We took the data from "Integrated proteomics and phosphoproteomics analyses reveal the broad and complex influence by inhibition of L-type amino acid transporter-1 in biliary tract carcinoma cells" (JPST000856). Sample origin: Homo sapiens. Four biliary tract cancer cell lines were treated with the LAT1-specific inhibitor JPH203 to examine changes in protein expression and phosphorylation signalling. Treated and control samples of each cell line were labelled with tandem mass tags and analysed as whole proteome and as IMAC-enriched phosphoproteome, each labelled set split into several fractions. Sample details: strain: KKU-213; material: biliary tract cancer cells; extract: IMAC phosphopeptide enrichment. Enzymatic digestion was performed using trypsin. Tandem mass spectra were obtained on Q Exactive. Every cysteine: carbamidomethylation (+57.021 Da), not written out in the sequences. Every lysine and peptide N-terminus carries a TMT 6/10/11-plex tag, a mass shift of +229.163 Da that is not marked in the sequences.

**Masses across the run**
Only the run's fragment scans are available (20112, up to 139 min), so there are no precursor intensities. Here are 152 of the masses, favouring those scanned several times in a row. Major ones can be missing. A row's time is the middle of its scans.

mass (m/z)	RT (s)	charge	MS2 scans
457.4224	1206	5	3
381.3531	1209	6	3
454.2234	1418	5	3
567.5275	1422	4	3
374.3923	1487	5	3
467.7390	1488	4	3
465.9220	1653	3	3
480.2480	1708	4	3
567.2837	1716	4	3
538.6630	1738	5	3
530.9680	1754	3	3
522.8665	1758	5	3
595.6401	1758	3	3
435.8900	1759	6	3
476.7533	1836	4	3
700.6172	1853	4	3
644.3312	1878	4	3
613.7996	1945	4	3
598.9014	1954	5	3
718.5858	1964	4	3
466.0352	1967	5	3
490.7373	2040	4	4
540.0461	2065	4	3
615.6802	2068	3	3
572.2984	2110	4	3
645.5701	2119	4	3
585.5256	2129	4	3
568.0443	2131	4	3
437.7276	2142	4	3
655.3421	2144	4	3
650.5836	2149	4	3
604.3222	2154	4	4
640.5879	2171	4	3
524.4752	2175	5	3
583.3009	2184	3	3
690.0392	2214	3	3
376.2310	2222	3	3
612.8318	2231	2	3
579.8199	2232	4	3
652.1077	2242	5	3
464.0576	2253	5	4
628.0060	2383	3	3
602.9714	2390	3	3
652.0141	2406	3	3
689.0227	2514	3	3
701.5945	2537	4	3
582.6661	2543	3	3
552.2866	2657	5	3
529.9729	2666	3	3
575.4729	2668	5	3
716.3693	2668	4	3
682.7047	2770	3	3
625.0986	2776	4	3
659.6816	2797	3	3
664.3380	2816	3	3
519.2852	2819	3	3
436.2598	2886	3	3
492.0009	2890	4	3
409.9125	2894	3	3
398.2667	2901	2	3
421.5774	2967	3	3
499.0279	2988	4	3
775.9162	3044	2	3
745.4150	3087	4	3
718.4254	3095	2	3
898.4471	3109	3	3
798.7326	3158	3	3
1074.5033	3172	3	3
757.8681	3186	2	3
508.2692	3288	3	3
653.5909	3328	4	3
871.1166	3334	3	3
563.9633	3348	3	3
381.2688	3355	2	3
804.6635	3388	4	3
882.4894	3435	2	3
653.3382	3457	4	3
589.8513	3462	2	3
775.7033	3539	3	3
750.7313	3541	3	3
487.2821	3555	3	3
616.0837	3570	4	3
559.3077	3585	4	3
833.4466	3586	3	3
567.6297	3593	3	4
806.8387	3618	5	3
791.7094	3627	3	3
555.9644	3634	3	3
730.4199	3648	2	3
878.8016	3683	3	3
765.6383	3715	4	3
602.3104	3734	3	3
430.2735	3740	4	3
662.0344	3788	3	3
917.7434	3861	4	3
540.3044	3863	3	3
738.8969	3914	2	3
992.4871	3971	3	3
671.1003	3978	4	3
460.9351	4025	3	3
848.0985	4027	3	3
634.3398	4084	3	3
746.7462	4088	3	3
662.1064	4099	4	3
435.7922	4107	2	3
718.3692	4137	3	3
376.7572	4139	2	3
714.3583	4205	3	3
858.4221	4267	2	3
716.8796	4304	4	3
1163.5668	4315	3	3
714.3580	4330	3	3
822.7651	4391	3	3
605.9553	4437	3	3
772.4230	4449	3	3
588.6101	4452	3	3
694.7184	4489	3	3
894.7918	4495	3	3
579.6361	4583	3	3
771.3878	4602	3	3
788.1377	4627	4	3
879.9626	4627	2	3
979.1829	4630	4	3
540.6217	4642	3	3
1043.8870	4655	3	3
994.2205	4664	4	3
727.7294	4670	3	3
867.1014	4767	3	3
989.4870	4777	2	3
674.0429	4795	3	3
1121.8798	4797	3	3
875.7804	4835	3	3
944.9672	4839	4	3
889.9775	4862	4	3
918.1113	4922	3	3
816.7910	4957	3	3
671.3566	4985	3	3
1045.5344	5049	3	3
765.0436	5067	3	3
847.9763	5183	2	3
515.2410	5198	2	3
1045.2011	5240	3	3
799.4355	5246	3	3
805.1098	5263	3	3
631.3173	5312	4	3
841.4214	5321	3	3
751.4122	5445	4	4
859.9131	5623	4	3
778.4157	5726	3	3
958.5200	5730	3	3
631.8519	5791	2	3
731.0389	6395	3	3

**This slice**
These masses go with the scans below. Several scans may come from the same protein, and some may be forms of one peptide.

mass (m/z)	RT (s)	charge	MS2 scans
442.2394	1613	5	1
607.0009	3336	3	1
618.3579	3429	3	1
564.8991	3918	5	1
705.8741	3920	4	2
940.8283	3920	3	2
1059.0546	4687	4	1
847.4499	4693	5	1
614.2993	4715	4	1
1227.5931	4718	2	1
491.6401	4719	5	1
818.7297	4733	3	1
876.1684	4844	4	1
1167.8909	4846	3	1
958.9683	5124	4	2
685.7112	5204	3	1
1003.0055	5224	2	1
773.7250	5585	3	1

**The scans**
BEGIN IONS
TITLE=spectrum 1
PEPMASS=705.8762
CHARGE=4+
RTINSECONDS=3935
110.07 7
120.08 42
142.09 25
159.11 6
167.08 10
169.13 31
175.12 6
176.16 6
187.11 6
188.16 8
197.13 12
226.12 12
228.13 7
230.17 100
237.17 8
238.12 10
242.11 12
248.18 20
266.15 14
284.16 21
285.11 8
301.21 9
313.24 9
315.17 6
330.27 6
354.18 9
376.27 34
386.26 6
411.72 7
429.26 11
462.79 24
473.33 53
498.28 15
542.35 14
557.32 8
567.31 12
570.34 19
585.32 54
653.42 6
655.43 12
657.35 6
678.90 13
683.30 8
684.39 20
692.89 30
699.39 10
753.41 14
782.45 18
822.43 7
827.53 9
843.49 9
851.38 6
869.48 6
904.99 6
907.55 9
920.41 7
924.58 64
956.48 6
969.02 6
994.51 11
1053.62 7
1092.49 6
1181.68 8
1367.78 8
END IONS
Matched peaks: 120.08 (immonium F) | 175.12 (y1) | 230.17 (tag ion) | 266.15 (internal-PVS-H2O) | 284.16 (internal-PVS) | 301.21 (b1) | 315.17 (internal-SVQ) | 429.26 (b2) | 462.79 (y6^2) | 498.28 (b3-H3PO4) | 585.32 (b4-H3PO4) | 653.42 (internal-PPTK) | 683.30 (b4) | 684.39 (y10^2) | 753.41 (b6-H3PO4) | 782.45 (y12^2) | 827.53 (y5) | 851.38 (b6) | 907.55 (y6-NH3) | 920.41 (b7-H2O) | 924.58 (y6) | 1053.62 (y7) | 1092.49 (b9-H2O) | 1181.68 (y8) | 1367.78 (y10)
Possible peptides:
  AQS(+79.97)SPASATFPVSVQEPPTKPR - 70%
  AQSS(+79.97)PASATFPVSVQEPPTKPR - 30%

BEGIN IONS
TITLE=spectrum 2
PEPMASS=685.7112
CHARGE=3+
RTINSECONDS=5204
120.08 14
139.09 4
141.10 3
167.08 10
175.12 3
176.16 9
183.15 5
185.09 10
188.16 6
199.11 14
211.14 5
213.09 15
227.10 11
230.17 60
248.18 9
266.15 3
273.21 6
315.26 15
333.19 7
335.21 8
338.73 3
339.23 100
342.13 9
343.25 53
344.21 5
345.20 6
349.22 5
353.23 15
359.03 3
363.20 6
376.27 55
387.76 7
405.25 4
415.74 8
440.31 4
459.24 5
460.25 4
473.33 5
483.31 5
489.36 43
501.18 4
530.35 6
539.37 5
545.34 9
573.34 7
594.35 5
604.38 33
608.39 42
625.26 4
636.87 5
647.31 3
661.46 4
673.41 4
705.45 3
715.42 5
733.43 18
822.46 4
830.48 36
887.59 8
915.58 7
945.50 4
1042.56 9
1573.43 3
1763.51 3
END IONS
Matched peaks: 183.15 (internal-PL-CO) | 185.09 (internal-PD-CO) | 199.11 (internal-PE-CO) | 211.14 (internal-PL) | 213.09 (internal-PD) | 227.10 (internal-PE) | 230.17 (tag ion) | 315.26 (a1) | 342.13 (internal-DPE) | 343.25 (b1) | 376.27 (y1) | 405.25 (internal-PPLP) | 415.74 (y5^2) | 440.31 (b2) | 489.36 (y2) | 539.37 (b3) | 604.38 (y3) | 608.39 (b4-H3PO4) | 705.45 (b5-H3PO4) | 715.42 (y4-H2O) | 733.43 (y4) | 830.48 (y5) | 915.58 (b7-H3PO4) | 945.50 (y6) | 1042.56 (y7)
Possible peptides:
  IPVS(+79.97)PPLPDPEDLK - 99%

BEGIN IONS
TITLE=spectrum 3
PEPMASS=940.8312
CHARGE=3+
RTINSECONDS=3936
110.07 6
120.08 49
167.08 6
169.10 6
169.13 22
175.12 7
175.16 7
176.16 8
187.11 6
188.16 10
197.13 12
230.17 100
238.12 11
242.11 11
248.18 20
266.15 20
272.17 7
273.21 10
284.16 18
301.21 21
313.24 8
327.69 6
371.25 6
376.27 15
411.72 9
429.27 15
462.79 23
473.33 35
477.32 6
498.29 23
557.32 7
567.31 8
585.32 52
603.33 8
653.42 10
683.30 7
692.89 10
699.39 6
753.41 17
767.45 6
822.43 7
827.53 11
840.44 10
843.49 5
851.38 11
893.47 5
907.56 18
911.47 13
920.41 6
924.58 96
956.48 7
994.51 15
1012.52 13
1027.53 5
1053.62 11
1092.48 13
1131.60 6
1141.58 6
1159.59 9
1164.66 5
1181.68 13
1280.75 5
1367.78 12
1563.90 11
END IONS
Matched peaks: 120.08 (immonium F) | 169.10 (internal-PA) | 169.13 (internal-PV-CO) | 175.12 (y1) | 187.11 (internal-VS) | 197.13 (internal-PV) | 230.17 (tag ion) | 266.15 (internal-PVS-H2O) | 272.17 (y2) | 273.21 (a1) | 284.16 (internal-PVS) | 301.21 (b1) | 429.27 (b2) | 462.79 (y6^2) | 498.29 (b3-H3PO4) | 585.32 (b4-H3PO4) | 653.42 (internal-PPTK) | 683.30 (b4) | 753.41 (b6-H3PO4) | 827.53 (y5) | 840.44 (b7-H3PO4) | 851.38 (b6) | 907.56 (y6-NH3) | 911.47 (b8-H3PO4) | 920.41 (b7-H2O) | 924.58 (y6) | 1012.52 (b9-H3PO4) | 1053.62 (y7) | 1092.48 (b9-H2O) | 1159.59 (b10-H3PO4) | 1164.66 (y8-NH3) | 1181.68 (y8) | 1280.75 (y9) | 1367.78 (y10) | 1563.90 (y12)
Possible peptides:
  AQS(+79.97)SPASATFPVSVQEPPTKPR - 50%
  AQSS(+79.97)PASATFPVSVQEPPTKPR - 45%

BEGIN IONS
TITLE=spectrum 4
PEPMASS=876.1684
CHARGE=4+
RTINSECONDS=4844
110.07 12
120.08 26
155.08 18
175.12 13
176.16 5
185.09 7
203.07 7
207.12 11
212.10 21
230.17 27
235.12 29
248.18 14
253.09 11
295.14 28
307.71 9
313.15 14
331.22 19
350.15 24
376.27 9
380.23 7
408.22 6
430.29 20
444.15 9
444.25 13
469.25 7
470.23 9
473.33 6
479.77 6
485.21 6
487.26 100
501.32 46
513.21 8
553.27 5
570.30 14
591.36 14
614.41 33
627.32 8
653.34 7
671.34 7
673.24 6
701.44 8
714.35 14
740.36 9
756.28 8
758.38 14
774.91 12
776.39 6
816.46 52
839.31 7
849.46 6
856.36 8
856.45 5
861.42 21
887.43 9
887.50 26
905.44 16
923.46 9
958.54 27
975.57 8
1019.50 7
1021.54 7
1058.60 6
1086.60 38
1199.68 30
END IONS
Matched peaks: 110.07 (immonium H) | 120.08 (immonium F) | 155.08 (internal-PG) | 175.12 (y1) | 203.07 (internal-SD) | 207.12 (internal-PH-CO) | 212.10 (internal-PGG) | 230.17 (tag ion) | 235.12 (internal-PH) | 253.09 (internal-HD) | 313.15 (internal-TPGG) | 331.22 (b1) | 350.15 (internal-PHD) | 430.29 (b2) | 469.25 (y5-H2O) | 470.23 (y5-NH3) | 473.33 (a3) | 487.26 (y5) | 501.32 (b3) | 513.21 (internal-PHDY) | 570.30 (y6-H3PO4) | 614.41 (b4) | 671.34 (y7-H3PO4) | 673.24 (internal-PHDYC) | 701.44 (b5) | 758.38 (y8-H3PO4) | 774.91 (b13^2) | 816.46 (b6) | 856.36 (y8) | 856.45 (b14^2) | 887.50 (b7) | 905.44 (y9-H3PO4) | 958.54 (b8) | 1058.60 (a9) | 1086.60 (b9) | 1199.68 (b10)
Possible peptides:
  TVAISDAAQLPHDYCTTPGGTLFSTT(+79.97)PGGTR - 95%

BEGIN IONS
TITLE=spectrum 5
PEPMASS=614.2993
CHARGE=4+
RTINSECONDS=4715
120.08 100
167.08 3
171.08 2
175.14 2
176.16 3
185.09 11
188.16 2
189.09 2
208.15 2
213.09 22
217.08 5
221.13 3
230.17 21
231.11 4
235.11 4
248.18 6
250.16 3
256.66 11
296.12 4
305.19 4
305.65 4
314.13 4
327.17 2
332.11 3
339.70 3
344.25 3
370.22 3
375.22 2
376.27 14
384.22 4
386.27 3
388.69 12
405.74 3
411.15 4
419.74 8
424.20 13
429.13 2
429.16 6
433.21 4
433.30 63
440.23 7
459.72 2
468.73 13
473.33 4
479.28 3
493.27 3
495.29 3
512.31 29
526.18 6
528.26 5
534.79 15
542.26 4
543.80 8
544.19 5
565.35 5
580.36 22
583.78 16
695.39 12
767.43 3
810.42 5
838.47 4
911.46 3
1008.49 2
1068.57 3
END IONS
Matched peaks: 120.08 (immonium F) | 167.08 (internal-PS-H2O) | 185.09 (internal-PS) | 189.09 (internal-DT-CO) | 213.09 (internal-PD) | 217.08 (internal-DT) | 230.17 (tag ion) | 256.66 (b3-H3PO4^2) | 296.12 (internal-PDT-H2O) | 305.19 (b4-H3PO4^2) | 305.65 (b3^2) | 314.13 (internal-PDT) | 327.17 (internal-PSAA) | 332.11 (internal-DTD) | 376.27 (y1) | 384.22 (b6-H3PO4^2) | 386.27 (b1) | 388.69 (b5-H2O^2) | 419.74 (b7-H3PO4^2) | 424.20 (b6-H2O^2) | 429.16 (internal-PDTD) | 433.21 (b6^2) | 433.30 (y2) | 459.72 (b7-H2O^2) | 468.73 (b7^2) | 493.27 (b8-H3PO4^2) | 512.31 (b3-H3PO4) | 542.26 (b8^2) | 543.80 (b9-H3PO4^2) | 544.19 (internal-PDTDD) | 580.36 (y3) | 583.78 (b9-H2O^2) | 695.39 (y4) | 767.43 (b6-H3PO4) | 810.42 (y5) | 838.47 (b7-H3PO4) | 911.46 (y6)
Possible peptides:
  RGS(+79.97)PSAAFTFPDTDDFGK - 99%

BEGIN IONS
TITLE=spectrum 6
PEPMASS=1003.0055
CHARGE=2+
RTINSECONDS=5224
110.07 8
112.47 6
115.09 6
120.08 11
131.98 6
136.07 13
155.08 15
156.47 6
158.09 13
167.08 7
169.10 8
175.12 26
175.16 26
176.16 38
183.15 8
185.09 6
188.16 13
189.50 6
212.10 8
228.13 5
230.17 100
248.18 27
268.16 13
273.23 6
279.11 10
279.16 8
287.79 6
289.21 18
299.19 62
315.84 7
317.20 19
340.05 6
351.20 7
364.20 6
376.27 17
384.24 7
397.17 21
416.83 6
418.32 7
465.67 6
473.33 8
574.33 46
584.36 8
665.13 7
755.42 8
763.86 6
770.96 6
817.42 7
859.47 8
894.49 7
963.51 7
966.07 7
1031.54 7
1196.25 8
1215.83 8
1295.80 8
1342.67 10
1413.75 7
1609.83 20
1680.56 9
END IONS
Matched peaks: 120.08 (immonium F) | 136.07 (immonium Y) | 158.09 (y1-NH3) | 175.12 (y1) | 230.17 (tag ion) | 397.17 (b1) | 574.33 (y5) | 817.42 (y8) | 1031.54 (y10)
Possible peptides:
  S(+79.97)PGLYFLTAGDQGTLR - 35%
  SPGLY(+79.97)FLTAGDQGTLR - 30%
  SPGLYFLT(+79.97)AGDQGTLR - 25%

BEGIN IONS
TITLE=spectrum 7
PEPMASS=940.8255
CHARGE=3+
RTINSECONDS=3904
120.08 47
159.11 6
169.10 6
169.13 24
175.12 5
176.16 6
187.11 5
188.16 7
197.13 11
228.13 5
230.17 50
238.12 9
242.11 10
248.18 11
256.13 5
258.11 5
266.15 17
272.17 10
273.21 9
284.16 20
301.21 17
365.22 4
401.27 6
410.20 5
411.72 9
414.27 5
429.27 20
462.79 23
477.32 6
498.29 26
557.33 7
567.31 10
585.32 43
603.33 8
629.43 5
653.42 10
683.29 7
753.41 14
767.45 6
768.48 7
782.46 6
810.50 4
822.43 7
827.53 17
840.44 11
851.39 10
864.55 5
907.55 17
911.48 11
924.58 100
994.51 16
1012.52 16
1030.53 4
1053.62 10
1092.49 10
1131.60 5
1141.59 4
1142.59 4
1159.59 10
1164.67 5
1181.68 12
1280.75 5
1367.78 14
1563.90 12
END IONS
Matched peaks: 120.08 (immonium F) | 159.11 (internal-VS-CO) | 169.10 (internal-PA) | 169.13 (internal-PV-CO) | 175.12 (y1) | 187.11 (internal-VS) | 197.13 (internal-PV) | 228.13 (internal-VQ) | 230.17 (tag ion) | 238.12 (internal-SPA-H2O) | 256.13 (internal-SPA) | 258.11 (internal-QE) | 266.15 (internal-PVS-H2O) | 272.17 (y2) | 273.21 (a1) | 284.16 (internal-PVS) | 301.21 (b1) | 401.27 (a2) | 414.27 (y5^2) | 429.27 (b2) | 462.79 (y6^2) | 498.29 (b3-H3PO4) | 585.32 (b4-H3PO4) | 629.43 (y3) | 653.42 (internal-PPTK) | 683.29 (b4) | 753.41 (b6-H3PO4) | 782.46 (y12^2) | 810.50 (y5-NH3) | 827.53 (y5) | 840.44 (b7-H3PO4) | 851.39 (b6) | 907.55 (y6-NH3) | 911.48 (b8-H3PO4) | 924.58 (y6) | 1012.52 (b9-H3PO4) | 1053.62 (y7) | 1092.49 (b9-H2O) | 1159.59 (b10-H3PO4) | 1164.67 (y8-NH3) | 1181.68 (y8) | 1280.75 (y9) | 1367.78 (y10) | 1563.90 (y12)
Possible peptides:
  AQS(+79.97)SPASATFPVSVQEPPTKPR - 50%
  AQSS(+79.97)PASATFPVSVQEPPTKPR - 45%

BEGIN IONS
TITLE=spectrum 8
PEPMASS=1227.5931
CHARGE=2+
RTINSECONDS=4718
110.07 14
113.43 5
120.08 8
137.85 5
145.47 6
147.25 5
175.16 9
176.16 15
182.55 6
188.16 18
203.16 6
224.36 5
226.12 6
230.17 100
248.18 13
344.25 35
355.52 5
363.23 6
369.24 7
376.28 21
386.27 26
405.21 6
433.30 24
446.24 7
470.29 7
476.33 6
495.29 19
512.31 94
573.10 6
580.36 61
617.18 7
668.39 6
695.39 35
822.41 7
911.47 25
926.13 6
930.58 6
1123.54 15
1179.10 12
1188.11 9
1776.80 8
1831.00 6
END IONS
Same neutral mass as scan 5, in a different charge state and at about the same time. Shared peaks include that scan's b1, y1, y2, y3, y4 and y6.
Matched peaks: 120.08 (immonium F) | 230.17 (tag ion) | 376.28 (y1) | 386.27 (b1) | 433.30 (y2) | 512.31 (b3-H3PO4) | 580.36 (y3) | 695.39 (y4) | 911.47 (y6) | 1123.54 (y8)
Possible peptides:
  RGS(+79.97)PSAAFTFPDTDDFGK - 75%
  RGSPS(+79.97)AAFTFPDTDDFGK - 10%
  RGSPSAAFT(+79.97)FPDTDDFGK - 5%

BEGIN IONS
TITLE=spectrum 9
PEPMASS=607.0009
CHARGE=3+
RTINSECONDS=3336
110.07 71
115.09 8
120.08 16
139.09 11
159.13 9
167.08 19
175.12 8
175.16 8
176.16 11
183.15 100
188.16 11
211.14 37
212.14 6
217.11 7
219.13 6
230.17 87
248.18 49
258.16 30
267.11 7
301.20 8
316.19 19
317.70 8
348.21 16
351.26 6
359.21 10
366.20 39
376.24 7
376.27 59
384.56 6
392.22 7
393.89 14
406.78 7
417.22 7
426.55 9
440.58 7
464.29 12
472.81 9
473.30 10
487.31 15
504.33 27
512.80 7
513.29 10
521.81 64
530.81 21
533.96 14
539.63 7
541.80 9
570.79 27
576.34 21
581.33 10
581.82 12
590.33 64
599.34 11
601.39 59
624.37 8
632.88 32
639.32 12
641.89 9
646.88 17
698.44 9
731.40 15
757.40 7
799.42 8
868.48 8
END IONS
Matched peaks: 110.07 (immonium H) | 219.13 (y2) | 230.17 (tag ion) | 316.19 (y3) | 406.78 (b3-H3PO4^2) | 464.29 (b4-H3PO4^2) | 521.81 (b5-H3PO4^2) | 570.79 (b5^2) | 590.33 (b6-H3PO4^2) | 639.32 (b6^2) | 646.88 (b7-H3PO4^2)
Possible peptides:
  KRS(+79.97)DDHLIPIS - 99%

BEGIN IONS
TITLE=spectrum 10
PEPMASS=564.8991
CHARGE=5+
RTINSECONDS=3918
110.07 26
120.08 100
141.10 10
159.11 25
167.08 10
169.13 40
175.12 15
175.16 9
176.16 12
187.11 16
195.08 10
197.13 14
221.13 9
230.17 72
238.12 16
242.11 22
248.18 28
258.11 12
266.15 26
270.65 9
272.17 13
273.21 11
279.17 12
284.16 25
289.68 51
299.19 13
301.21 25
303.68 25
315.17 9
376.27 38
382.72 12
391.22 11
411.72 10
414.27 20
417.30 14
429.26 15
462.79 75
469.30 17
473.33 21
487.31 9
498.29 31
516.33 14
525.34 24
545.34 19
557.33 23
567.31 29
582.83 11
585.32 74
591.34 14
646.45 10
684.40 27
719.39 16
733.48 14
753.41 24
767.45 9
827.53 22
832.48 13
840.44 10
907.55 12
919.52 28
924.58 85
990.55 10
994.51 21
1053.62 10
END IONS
Matched peaks: 120.08 (immonium F) | 159.11 (internal-VS-CO) | 169.13 (internal-PV-CO) | 175.12 (y1) | 187.11 (internal-VS) | 197.13 (internal-PV) | 230.17 (tag ion) | 258.11 (internal-QE) | 266.15 (internal-PVS-H2O) | 272.17 (y2) | 273.21 (a1) | 284.16 (internal-PVS) | 301.21 (b1) | 315.17 (internal-SVQ) | 414.27 (y5^2) | 429.26 (b2) | 462.79 (y6^2) | 498.29 (b3-H3PO4) | 582.83 (y8-NH3^2) | 585.32 (b4-H3PO4) | 591.34 (y8^2) | 684.40 (y10^2) | 753.41 (b6-H3PO4) | 827.53 (y5) | 840.44 (b7-H3PO4) | 907.55 (y6-NH3) | 924.58 (y6) | 1053.62 (y7)
Possible peptides:
  AQS(+79.97)SPASATFPVSVQEPPTKPR - 55%
  AQSS(+79.97)PASATFPVSVQEPPTKPR - 45%

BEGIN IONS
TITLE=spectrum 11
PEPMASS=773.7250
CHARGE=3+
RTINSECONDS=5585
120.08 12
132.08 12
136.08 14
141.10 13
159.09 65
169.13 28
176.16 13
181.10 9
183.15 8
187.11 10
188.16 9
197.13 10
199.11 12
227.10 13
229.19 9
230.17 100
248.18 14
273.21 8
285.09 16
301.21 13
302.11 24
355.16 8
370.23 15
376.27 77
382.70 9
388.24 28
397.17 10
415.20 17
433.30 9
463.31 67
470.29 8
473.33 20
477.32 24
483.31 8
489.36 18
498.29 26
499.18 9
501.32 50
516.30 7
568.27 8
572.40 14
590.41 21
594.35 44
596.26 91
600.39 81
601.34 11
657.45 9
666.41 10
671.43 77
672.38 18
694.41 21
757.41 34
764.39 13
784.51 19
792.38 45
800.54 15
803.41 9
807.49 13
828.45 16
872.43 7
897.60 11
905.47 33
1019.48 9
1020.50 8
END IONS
Matched peaks: 230.17 (tag ion) | 376.27 (y1) | 489.36 (y2) | 601.34 (b3) | 657.45 (y4-H3PO4) | 672.38 (b4) | 803.41 (b5) | 872.43 (b6-H2O) | 1019.48 (b7)
Possible peptides:
  LEEAMSELTM(+15.99)PSS(+79.97)VLK - 55%
  LEEAMSELTM(+15.99)PS(+79.97)SVLK - 20%
  LEEAMS(+79.97)ELTM(+15.99)PSSVLK - 5%
  LEEAMSELT(+79.97)M(+15.99)PSSVLK - 5%

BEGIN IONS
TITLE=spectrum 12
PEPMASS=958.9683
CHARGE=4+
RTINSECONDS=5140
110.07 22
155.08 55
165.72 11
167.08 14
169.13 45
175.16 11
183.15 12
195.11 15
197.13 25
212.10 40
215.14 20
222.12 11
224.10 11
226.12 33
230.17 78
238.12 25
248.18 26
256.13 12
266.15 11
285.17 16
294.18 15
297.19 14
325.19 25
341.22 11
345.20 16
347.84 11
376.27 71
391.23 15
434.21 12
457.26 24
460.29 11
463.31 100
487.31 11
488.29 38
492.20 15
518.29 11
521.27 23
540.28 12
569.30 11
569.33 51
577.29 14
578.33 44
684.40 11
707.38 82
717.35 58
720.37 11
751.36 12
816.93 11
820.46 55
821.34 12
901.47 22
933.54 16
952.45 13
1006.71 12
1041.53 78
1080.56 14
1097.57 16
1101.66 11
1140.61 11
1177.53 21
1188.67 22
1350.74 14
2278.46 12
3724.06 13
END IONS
Matched peaks: 110.07 (immonium H) | 230.17 (tag ion) | 238.12 (internal-PGT-H2O) | 256.13 (internal-PGT) | 285.17 (b3-H3PO4^2) | 325.19 (internal-LPN) | 376.27 (y1) | 463.31 (y2) | 492.20 (internal-PPCH) | 569.33 (b3-H3PO4) | 578.33 (y3) | 707.38 (y4) | 820.46 (y5) | 933.54 (y6) | 1177.53 (b8-H3PO4) | 1188.67 (y9)
Possible peptides:
  RNS(+79.97)PMAQT(+79.97)PPCHLPNIPGVTSPGTLIEDSK - 30%
  RNS(+79.97)PMAQTPPCHLPNIPGVTS(+79.97)PGTLIEDSK - 30%
  RNSPMAQT(+79.97)PPCHLPNIPGVTS(+79.97)PGTLIEDSK - 15%
  RNS(+79.97)PMAQTPPCHLPNIPGVT(+79.97)SPGTLIEDSK - 5%
  another sequence or form - 20%

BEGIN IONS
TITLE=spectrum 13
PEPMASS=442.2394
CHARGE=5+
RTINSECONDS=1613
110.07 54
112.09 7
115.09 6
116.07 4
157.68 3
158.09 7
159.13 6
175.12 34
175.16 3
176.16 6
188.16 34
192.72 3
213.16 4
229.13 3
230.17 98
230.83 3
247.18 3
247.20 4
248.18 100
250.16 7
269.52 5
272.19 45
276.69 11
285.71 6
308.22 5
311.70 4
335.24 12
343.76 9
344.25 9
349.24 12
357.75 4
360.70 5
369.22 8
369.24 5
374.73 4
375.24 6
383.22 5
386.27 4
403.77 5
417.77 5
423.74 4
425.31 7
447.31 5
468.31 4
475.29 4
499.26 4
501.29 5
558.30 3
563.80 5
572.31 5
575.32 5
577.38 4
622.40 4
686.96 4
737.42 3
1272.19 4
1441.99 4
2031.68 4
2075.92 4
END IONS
Matched peaks: no assignments
Possible peptides: unknown

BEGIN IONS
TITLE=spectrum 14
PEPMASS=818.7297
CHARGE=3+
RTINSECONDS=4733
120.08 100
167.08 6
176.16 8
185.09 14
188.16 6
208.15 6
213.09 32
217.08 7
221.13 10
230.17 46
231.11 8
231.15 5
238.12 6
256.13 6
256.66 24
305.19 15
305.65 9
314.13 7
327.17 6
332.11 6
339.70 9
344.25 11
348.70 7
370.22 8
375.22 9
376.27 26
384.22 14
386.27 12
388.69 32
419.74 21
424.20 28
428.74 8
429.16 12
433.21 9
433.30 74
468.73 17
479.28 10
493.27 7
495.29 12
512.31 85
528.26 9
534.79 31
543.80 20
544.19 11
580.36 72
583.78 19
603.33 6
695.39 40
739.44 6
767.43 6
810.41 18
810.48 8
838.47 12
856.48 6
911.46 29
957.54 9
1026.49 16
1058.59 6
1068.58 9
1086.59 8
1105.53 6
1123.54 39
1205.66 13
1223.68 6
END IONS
The same neutral mass as scan 5, in a different charge state and at about the same time. Shared peaks include scan 5's b6^2, b7^2, y1, y2, y3, y4, y5 and y6.
Matched peaks: 120.08 (immonium F) | 167.08 (internal-PS-H2O) | 185.09 (internal-PS) | 213.09 (internal-PD) | 217.08 (internal-DT) | 230.17 (tag ion) | 238.12 (internal-PSA-H2O) | 256.13 (internal-PSA) | 256.66 (b3-H3PO4^2) | 305.19 (b4-H3PO4^2) | 305.65 (b3^2) | 314.13 (internal-PDT) | 327.17 (internal-PSAA) | 332.11 (internal-DTD) | 348.70 (b5-H3PO4^2) | 376.27 (y1) | 384.22 (b6-H3PO4^2) | 386.27 (b1) | 388.69 (b5-H2O^2) | 419.74 (b7-H3PO4^2) | 424.20 (b6-H2O^2) | 429.16 (internal-PDTD) | 433.21 (b6^2) | 433.30 (y2) | 468.73 (b7^2) | 493.27 (b8-H3PO4^2) | 512.31 (b3-H3PO4) | 543.80 (b9-H3PO4^2) | 544.19 (internal-PDTDD) | 580.36 (y3) | 583.78 (b9-H2O^2) | 695.39 (y4) | 767.43 (b6-H3PO4) | 810.41 (y5) | 838.47 (b7-H3PO4) | 911.46 (y6) | 1026.49 (y7) | 1086.59 (b9-H3PO4) | 1105.53 (y8-H2O) | 1123.54 (y8)
Possible peptides:
  RGS(+79.97)PSAAFTFPDTDDFGK - 99%

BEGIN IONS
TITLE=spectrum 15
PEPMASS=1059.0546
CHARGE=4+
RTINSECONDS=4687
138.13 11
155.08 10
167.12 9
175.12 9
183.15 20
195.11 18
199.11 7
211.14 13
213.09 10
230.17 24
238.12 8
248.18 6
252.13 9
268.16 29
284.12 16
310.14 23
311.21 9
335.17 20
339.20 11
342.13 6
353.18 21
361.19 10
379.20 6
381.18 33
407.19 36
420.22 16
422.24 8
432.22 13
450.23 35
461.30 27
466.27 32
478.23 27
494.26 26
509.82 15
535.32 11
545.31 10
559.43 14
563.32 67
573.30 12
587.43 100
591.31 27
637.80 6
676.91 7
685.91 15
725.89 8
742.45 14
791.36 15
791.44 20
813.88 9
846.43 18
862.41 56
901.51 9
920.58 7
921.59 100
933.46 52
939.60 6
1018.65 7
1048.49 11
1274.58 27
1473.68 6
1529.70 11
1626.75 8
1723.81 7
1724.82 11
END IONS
Matched peaks: 155.08 (internal-PG) | 167.12 (internal-PP-CO) | 175.12 (y1) | 183.15 (internal-LP-CO) | 195.11 (internal-PP) | 199.11 (internal-PT) | 211.14 (internal-LP) | 213.09 (internal-PD) | 230.17 (tag ion) | 252.13 (internal-PPG) | 268.16 (internal-PLG) | 284.12 (internal-PDA) | 310.14 (internal-PPD) | 339.20 (internal-PLGA) | 342.13 (internal-PED) | 353.18 (internal-PPSA) | 379.20 (internal-PPPS) | 381.18 (internal-PPDA) | 407.19 (internal-PPPD) | 420.22 (y4) | 450.23 (internal-PPPSA) | 461.30 (b5-H3PO4^2) | 466.27 (internal-PPSAL) | 478.23 (internal-PPPDA) | 494.26 (internal-PPDAL) | 509.82 (b6-H3PO4^2) | 559.43 (a1) | 563.32 (internal-PPPSAL) | 587.43 (b1) | 591.31 (internal-PPPDAL) | 637.80 (y12^2) | 685.91 (b10-H3PO4^2) | 725.89 (b10-H2O^2) | 742.45 (b11-H3PO4^2) | 791.44 (b11^2) | 813.88 (y16^2) | 846.43 (y8) | 862.41 (y17^2) | 921.59 (b5-H3PO4) | 933.46 (y9) | 1018.65 (b6-H3PO4) | 1048.49 (y10) | 1274.58 (y12) | 1529.70 (y15) | 1626.75 (y16) | 1723.81 (y17) | 1724.82 (y17 isotope)
Possible peptides:
  KPPGT(+79.97)PPPSALPLGAPPPDALPPGPTPEDSPSLETGSR - 85%
  another sequence or form - 15%

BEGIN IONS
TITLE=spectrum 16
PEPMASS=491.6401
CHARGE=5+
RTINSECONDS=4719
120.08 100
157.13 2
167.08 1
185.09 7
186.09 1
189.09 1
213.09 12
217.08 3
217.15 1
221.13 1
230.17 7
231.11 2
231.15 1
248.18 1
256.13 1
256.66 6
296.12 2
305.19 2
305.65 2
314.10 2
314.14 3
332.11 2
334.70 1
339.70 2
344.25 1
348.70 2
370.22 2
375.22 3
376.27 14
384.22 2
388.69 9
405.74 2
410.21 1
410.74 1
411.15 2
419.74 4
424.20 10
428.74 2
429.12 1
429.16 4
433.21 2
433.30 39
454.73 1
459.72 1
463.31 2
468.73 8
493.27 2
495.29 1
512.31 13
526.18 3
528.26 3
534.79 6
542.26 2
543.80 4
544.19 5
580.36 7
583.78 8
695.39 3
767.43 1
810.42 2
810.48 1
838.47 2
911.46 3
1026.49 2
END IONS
Same neutral mass as scan 14, at another charge and at about the same time. Shared peaks include scan 14's b7^2, y1, y2, y3, y4, y5, y6 and y7.
Matched peaks: 120.08 (immonium F) | 167.08 (internal-PS-H2O) | 185.09 (internal-PS) | 189.09 (internal-DT-CO) | 213.09 (internal-PD) | 217.08 (internal-DT) | 217.15 (y2^2) | 230.17 (tag ion) | 256.13 (internal-PSA) | 256.66 (b3-H3PO4^2) | 296.12 (internal-PDT-H2O) | 305.19 (b4-H3PO4^2) | 305.65 (b3^2) | 314.10 (internal-DTD-H2O) | 314.14 (internal-PDT) | 332.11 (internal-DTD) | 348.70 (b5-H3PO4^2) | 376.27 (y1) | 384.22 (b6-H3PO4^2) | 388.69 (b5-H2O^2) | 419.74 (b7-H3PO4^2) | 424.20 (b6-H2O^2) | 429.16 (internal-PDTD) | 433.21 (b6^2) | 433.30 (y2) | 459.72 (b7-H2O^2) | 468.73 (b7^2) | 493.27 (b8-H3PO4^2) | 512.31 (b3-H3PO4) | 542.26 (b8^2) | 543.80 (b9-H3PO4^2) | 544.19 (internal-PDTDD) | 580.36 (y3) | 583.78 (b9-H2O^2) | 695.39 (y4) | 767.43 (b6-H3PO4) | 810.42 (y5) | 838.47 (b7-H3PO4) | 911.46 (y6) | 1026.49 (y7)
Possible peptides:
  RGS(+79.97)PSAAFTFPDTDDFGK - 99%

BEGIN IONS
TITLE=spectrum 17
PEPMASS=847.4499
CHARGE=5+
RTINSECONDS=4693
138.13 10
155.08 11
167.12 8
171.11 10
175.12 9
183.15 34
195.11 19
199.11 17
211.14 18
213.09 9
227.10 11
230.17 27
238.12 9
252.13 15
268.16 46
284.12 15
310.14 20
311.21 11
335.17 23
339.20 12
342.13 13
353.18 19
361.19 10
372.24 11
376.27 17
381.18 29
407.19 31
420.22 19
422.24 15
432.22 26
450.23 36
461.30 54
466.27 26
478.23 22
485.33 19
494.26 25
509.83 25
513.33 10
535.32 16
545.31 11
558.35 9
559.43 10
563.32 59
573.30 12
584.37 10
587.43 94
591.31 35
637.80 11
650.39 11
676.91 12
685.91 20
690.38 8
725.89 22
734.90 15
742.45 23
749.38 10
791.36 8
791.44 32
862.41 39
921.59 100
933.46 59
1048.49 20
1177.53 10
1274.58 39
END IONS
The same neutral mass as scan 15, in a different charge state and at about the same time. The peaks in common include that scan's b11^2, y1, y4, y9, y10, y12, y12^2 and y17^2.
Matched peaks: 155.08 (internal-PG) | 167.12 (internal-PP-CO) | 171.11 (internal-LG) | 175.12 (y1) | 183.15 (internal-LP-CO) | 195.11 (internal-PP) | 199.11 (internal-PT) | 211.14 (internal-LP) | 213.09 (internal-PD) | 227.10 (internal-PE) | 230.17 (tag ion) | 252.13 (internal-PPG) | 268.16 (internal-PLG) | 284.12 (internal-PDA) | 310.14 (internal-PPD) | 339.20 (internal-PLGA) | 342.13 (internal-PED) | 353.18 (internal-PPSA) | 381.18 (internal-PPDA) | 407.19 (internal-PPPD) | 420.22 (y4) | 450.23 (internal-PPPSA) | 461.30 (b5-H3PO4^2) | 466.27 (internal-PPSAL) | 478.23 (internal-PPPDA) | 494.26 (internal-PPDAL) | 509.83 (b6-H3PO4^2) | 558.35 (b7-H3PO4^2) | 559.43 (a1) | 563.32 (internal-PPPSAL) | 587.43 (b1) | 591.31 (internal-PPPDAL) | 637.80 (y12^2) | 650.39 (b9-H3PO4^2) | 685.91 (b10-H3PO4^2) | 690.38 (b9-H2O^2) | 725.89 (b10-H2O^2) | 734.90 (b10^2) | 742.45 (b11-H3PO4^2) | 749.38 (y7) | 791.44 (b11^2) | 862.41 (y17^2) | 921.59 (b5-H3PO4) | 933.46 (y9) | 1048.49 (y10) | 1177.53 (y11) | 1274.58 (y12)
Possible peptides:
  KPPGT(+79.97)PPPSALPLGAPPPDALPPGPTPEDSPSLETGSR - 90%

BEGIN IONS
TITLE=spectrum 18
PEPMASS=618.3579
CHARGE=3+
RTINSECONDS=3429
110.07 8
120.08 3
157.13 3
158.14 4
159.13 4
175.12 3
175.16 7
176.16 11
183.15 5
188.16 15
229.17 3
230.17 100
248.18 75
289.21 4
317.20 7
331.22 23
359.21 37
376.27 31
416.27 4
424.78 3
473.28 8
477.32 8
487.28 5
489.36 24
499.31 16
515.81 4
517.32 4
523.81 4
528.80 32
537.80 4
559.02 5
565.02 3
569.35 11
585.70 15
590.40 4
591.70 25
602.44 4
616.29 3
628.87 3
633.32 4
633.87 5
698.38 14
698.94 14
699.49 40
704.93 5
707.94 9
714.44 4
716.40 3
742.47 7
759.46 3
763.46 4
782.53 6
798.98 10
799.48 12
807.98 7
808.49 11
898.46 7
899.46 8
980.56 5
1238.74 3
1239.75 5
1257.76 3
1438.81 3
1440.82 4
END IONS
Matched peaks: 230.17 (tag ion) | 331.22 (a1) | 359.21 (b1) | 376.27 (y1) | 487.28 (b4^2) | 489.36 (y2) | 528.80 (b5-H3PO4^2) | 585.70 (precursor-H3PO4^3) | 602.44 (y3) | 616.29 (b3) | 633.87 (b7-H3PO4^2) | 698.94 (y8-H3PO4^2) | 699.49 (y4) | 782.53 (y5-H3PO4)
Possible peptides:
  EPCKT(+79.97)PILK - 99%

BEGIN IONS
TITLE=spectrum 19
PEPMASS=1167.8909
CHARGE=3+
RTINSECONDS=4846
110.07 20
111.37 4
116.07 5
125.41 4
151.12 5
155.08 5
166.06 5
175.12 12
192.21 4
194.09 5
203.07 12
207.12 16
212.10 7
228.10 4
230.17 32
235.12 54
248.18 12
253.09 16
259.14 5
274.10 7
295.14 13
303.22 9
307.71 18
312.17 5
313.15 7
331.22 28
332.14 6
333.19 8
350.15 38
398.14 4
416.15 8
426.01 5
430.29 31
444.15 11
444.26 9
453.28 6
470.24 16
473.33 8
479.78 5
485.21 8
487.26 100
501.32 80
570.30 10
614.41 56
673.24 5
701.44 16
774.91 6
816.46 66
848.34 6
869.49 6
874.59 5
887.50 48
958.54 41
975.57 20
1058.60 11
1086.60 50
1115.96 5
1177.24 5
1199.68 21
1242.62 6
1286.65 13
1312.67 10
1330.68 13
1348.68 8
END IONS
The same neutral mass as scan 4, in a different charge state and at about the same time. Shared peaks include that scan's b6, b7, b8, b9, b10, b13^2, y1 and y5.
Matched peaks: 110.07 (immonium H) | 155.08 (internal-PG) | 175.12 (y1) | 203.07 (internal-SD) | 207.12 (internal-PH-CO) | 212.10 (internal-PGG) | 230.17 (tag ion) | 235.12 (internal-PH) | 253.09 (internal-HD) | 259.14 (y2-NH3) | 274.10 (internal-SDA) | 303.22 (a1) | 313.15 (internal-TPGG) | 331.22 (b1) | 333.19 (y3) | 350.15 (internal-PHD) | 416.15 (internal-HDY) | 430.29 (b2) | 470.24 (y5-NH3) | 473.33 (a3) | 487.26 (y5) | 501.32 (b3) | 570.30 (y6-H3PO4) | 614.41 (b4) | 673.24 (internal-PHDYC) | 701.44 (b5) | 774.91 (b13^2) | 816.46 (b6) | 869.49 (b7-H2O) | 887.50 (b7) | 958.54 (b8) | 1058.60 (a9) | 1086.60 (b9) | 1199.68 (b10) | 1330.68 (y14-H3PO4)
Possible peptides:
  TVAISDAAQLPHDYCTTPGGTLFSTT(+79.97)PGGTR - 50%
  TVAISDAAQLPHDYCTT(+79.97)PGGTLFSTTPGGTR - 20%
  TVAISDAAQLPHDY(+79.97)CTTPGGTLFSTTPGGTR - 10%
  another sequence or form - 20%

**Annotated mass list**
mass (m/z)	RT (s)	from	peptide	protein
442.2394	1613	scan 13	unlabelled	-
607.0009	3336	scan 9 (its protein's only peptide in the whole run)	KRS(+79.97)DDHLIPIS	MCOLN2 (rests on one peptide)
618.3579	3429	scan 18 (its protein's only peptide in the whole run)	EPCKT(+79.97)PILK	ZNF518A (rests on one peptide)
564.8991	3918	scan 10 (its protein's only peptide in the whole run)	AQS(+79.97)SPASATFPVSVQEPPTKPR (site uncertain)	HDAC4 (rests on one peptide)
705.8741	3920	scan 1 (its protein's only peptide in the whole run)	AQS(+79.97)SPASATFPVSVQEPPTKPR (site uncertain)	HDAC4 (rests on one peptide)
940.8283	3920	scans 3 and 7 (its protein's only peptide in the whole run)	AQS(+79.97)SPASATFPVSVQEPPTKPR (site uncertain)	HDAC4 (rests on one peptide)
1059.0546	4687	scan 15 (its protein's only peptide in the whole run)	KPPGT(+79.97)PPPSALPLGAPPPDALPPGPTPEDSPSLETGSR	GORASP1 (rests on one peptide)
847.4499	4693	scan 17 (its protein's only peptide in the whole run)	KPPGT(+79.97)PPPSALPLGAPPPDALPPGPTPEDSPSLETGSR	GORASP1 (rests on one peptide)
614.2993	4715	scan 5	RGS(+79.97)PSAAFTFPDTDDFGK	TTC7A
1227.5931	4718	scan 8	RGS(+79.97)PSAAFTFPDTDDFGK (site uncertain)	TTC7A
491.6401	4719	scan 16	RGS(+79.97)PSAAFTFPDTDDFGK	TTC7A
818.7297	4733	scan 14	RGS(+79.97)PSAAFTFPDTDDFGK	TTC7A
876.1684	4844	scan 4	TVAISDAAQLPHDYCTTPGGTLFSTT(+79.97)PGGTR	EIF4EBP2
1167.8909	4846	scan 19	TVAISDAAQLPHDYCTTPGGTLFSTT(+79.97)PGGTR (site uncertain)	EIF4EBP2
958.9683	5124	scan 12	RNS(+79.97)PMAQT(+79.97)PPCHLPNIPGVTSPGTLIEDSK (site uncertain)	EIF4EBP2
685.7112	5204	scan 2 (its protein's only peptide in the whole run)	IPVS(+79.97)PPLPDPEDLK	NACA (rests on one peptide)
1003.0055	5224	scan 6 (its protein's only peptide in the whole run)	S(+79.97)PGLYFLTAGDQGTLR (site uncertain)	TBL3 (rests on one peptide)
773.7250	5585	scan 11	LEEAMSELTM(+15.99)PSS(+79.97)VLK (site uncertain)	TTC7A

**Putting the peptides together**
- Scans 4, 12 and 19: 2 peptides of Eukaryotic translation initiation factor 4E-binding protein 2 (EIF4EBP2, Q13542). These scans cover residues 21-51 and 63-92 of its 120 residues.
- Scans 5, 8, 11, 14 and 16: 2 peptides of Tetratricopeptide repeat protein 7A (TTC7A, Q9ULT0). These scans cover residues 49-66 and 685-700 of its 858 residues.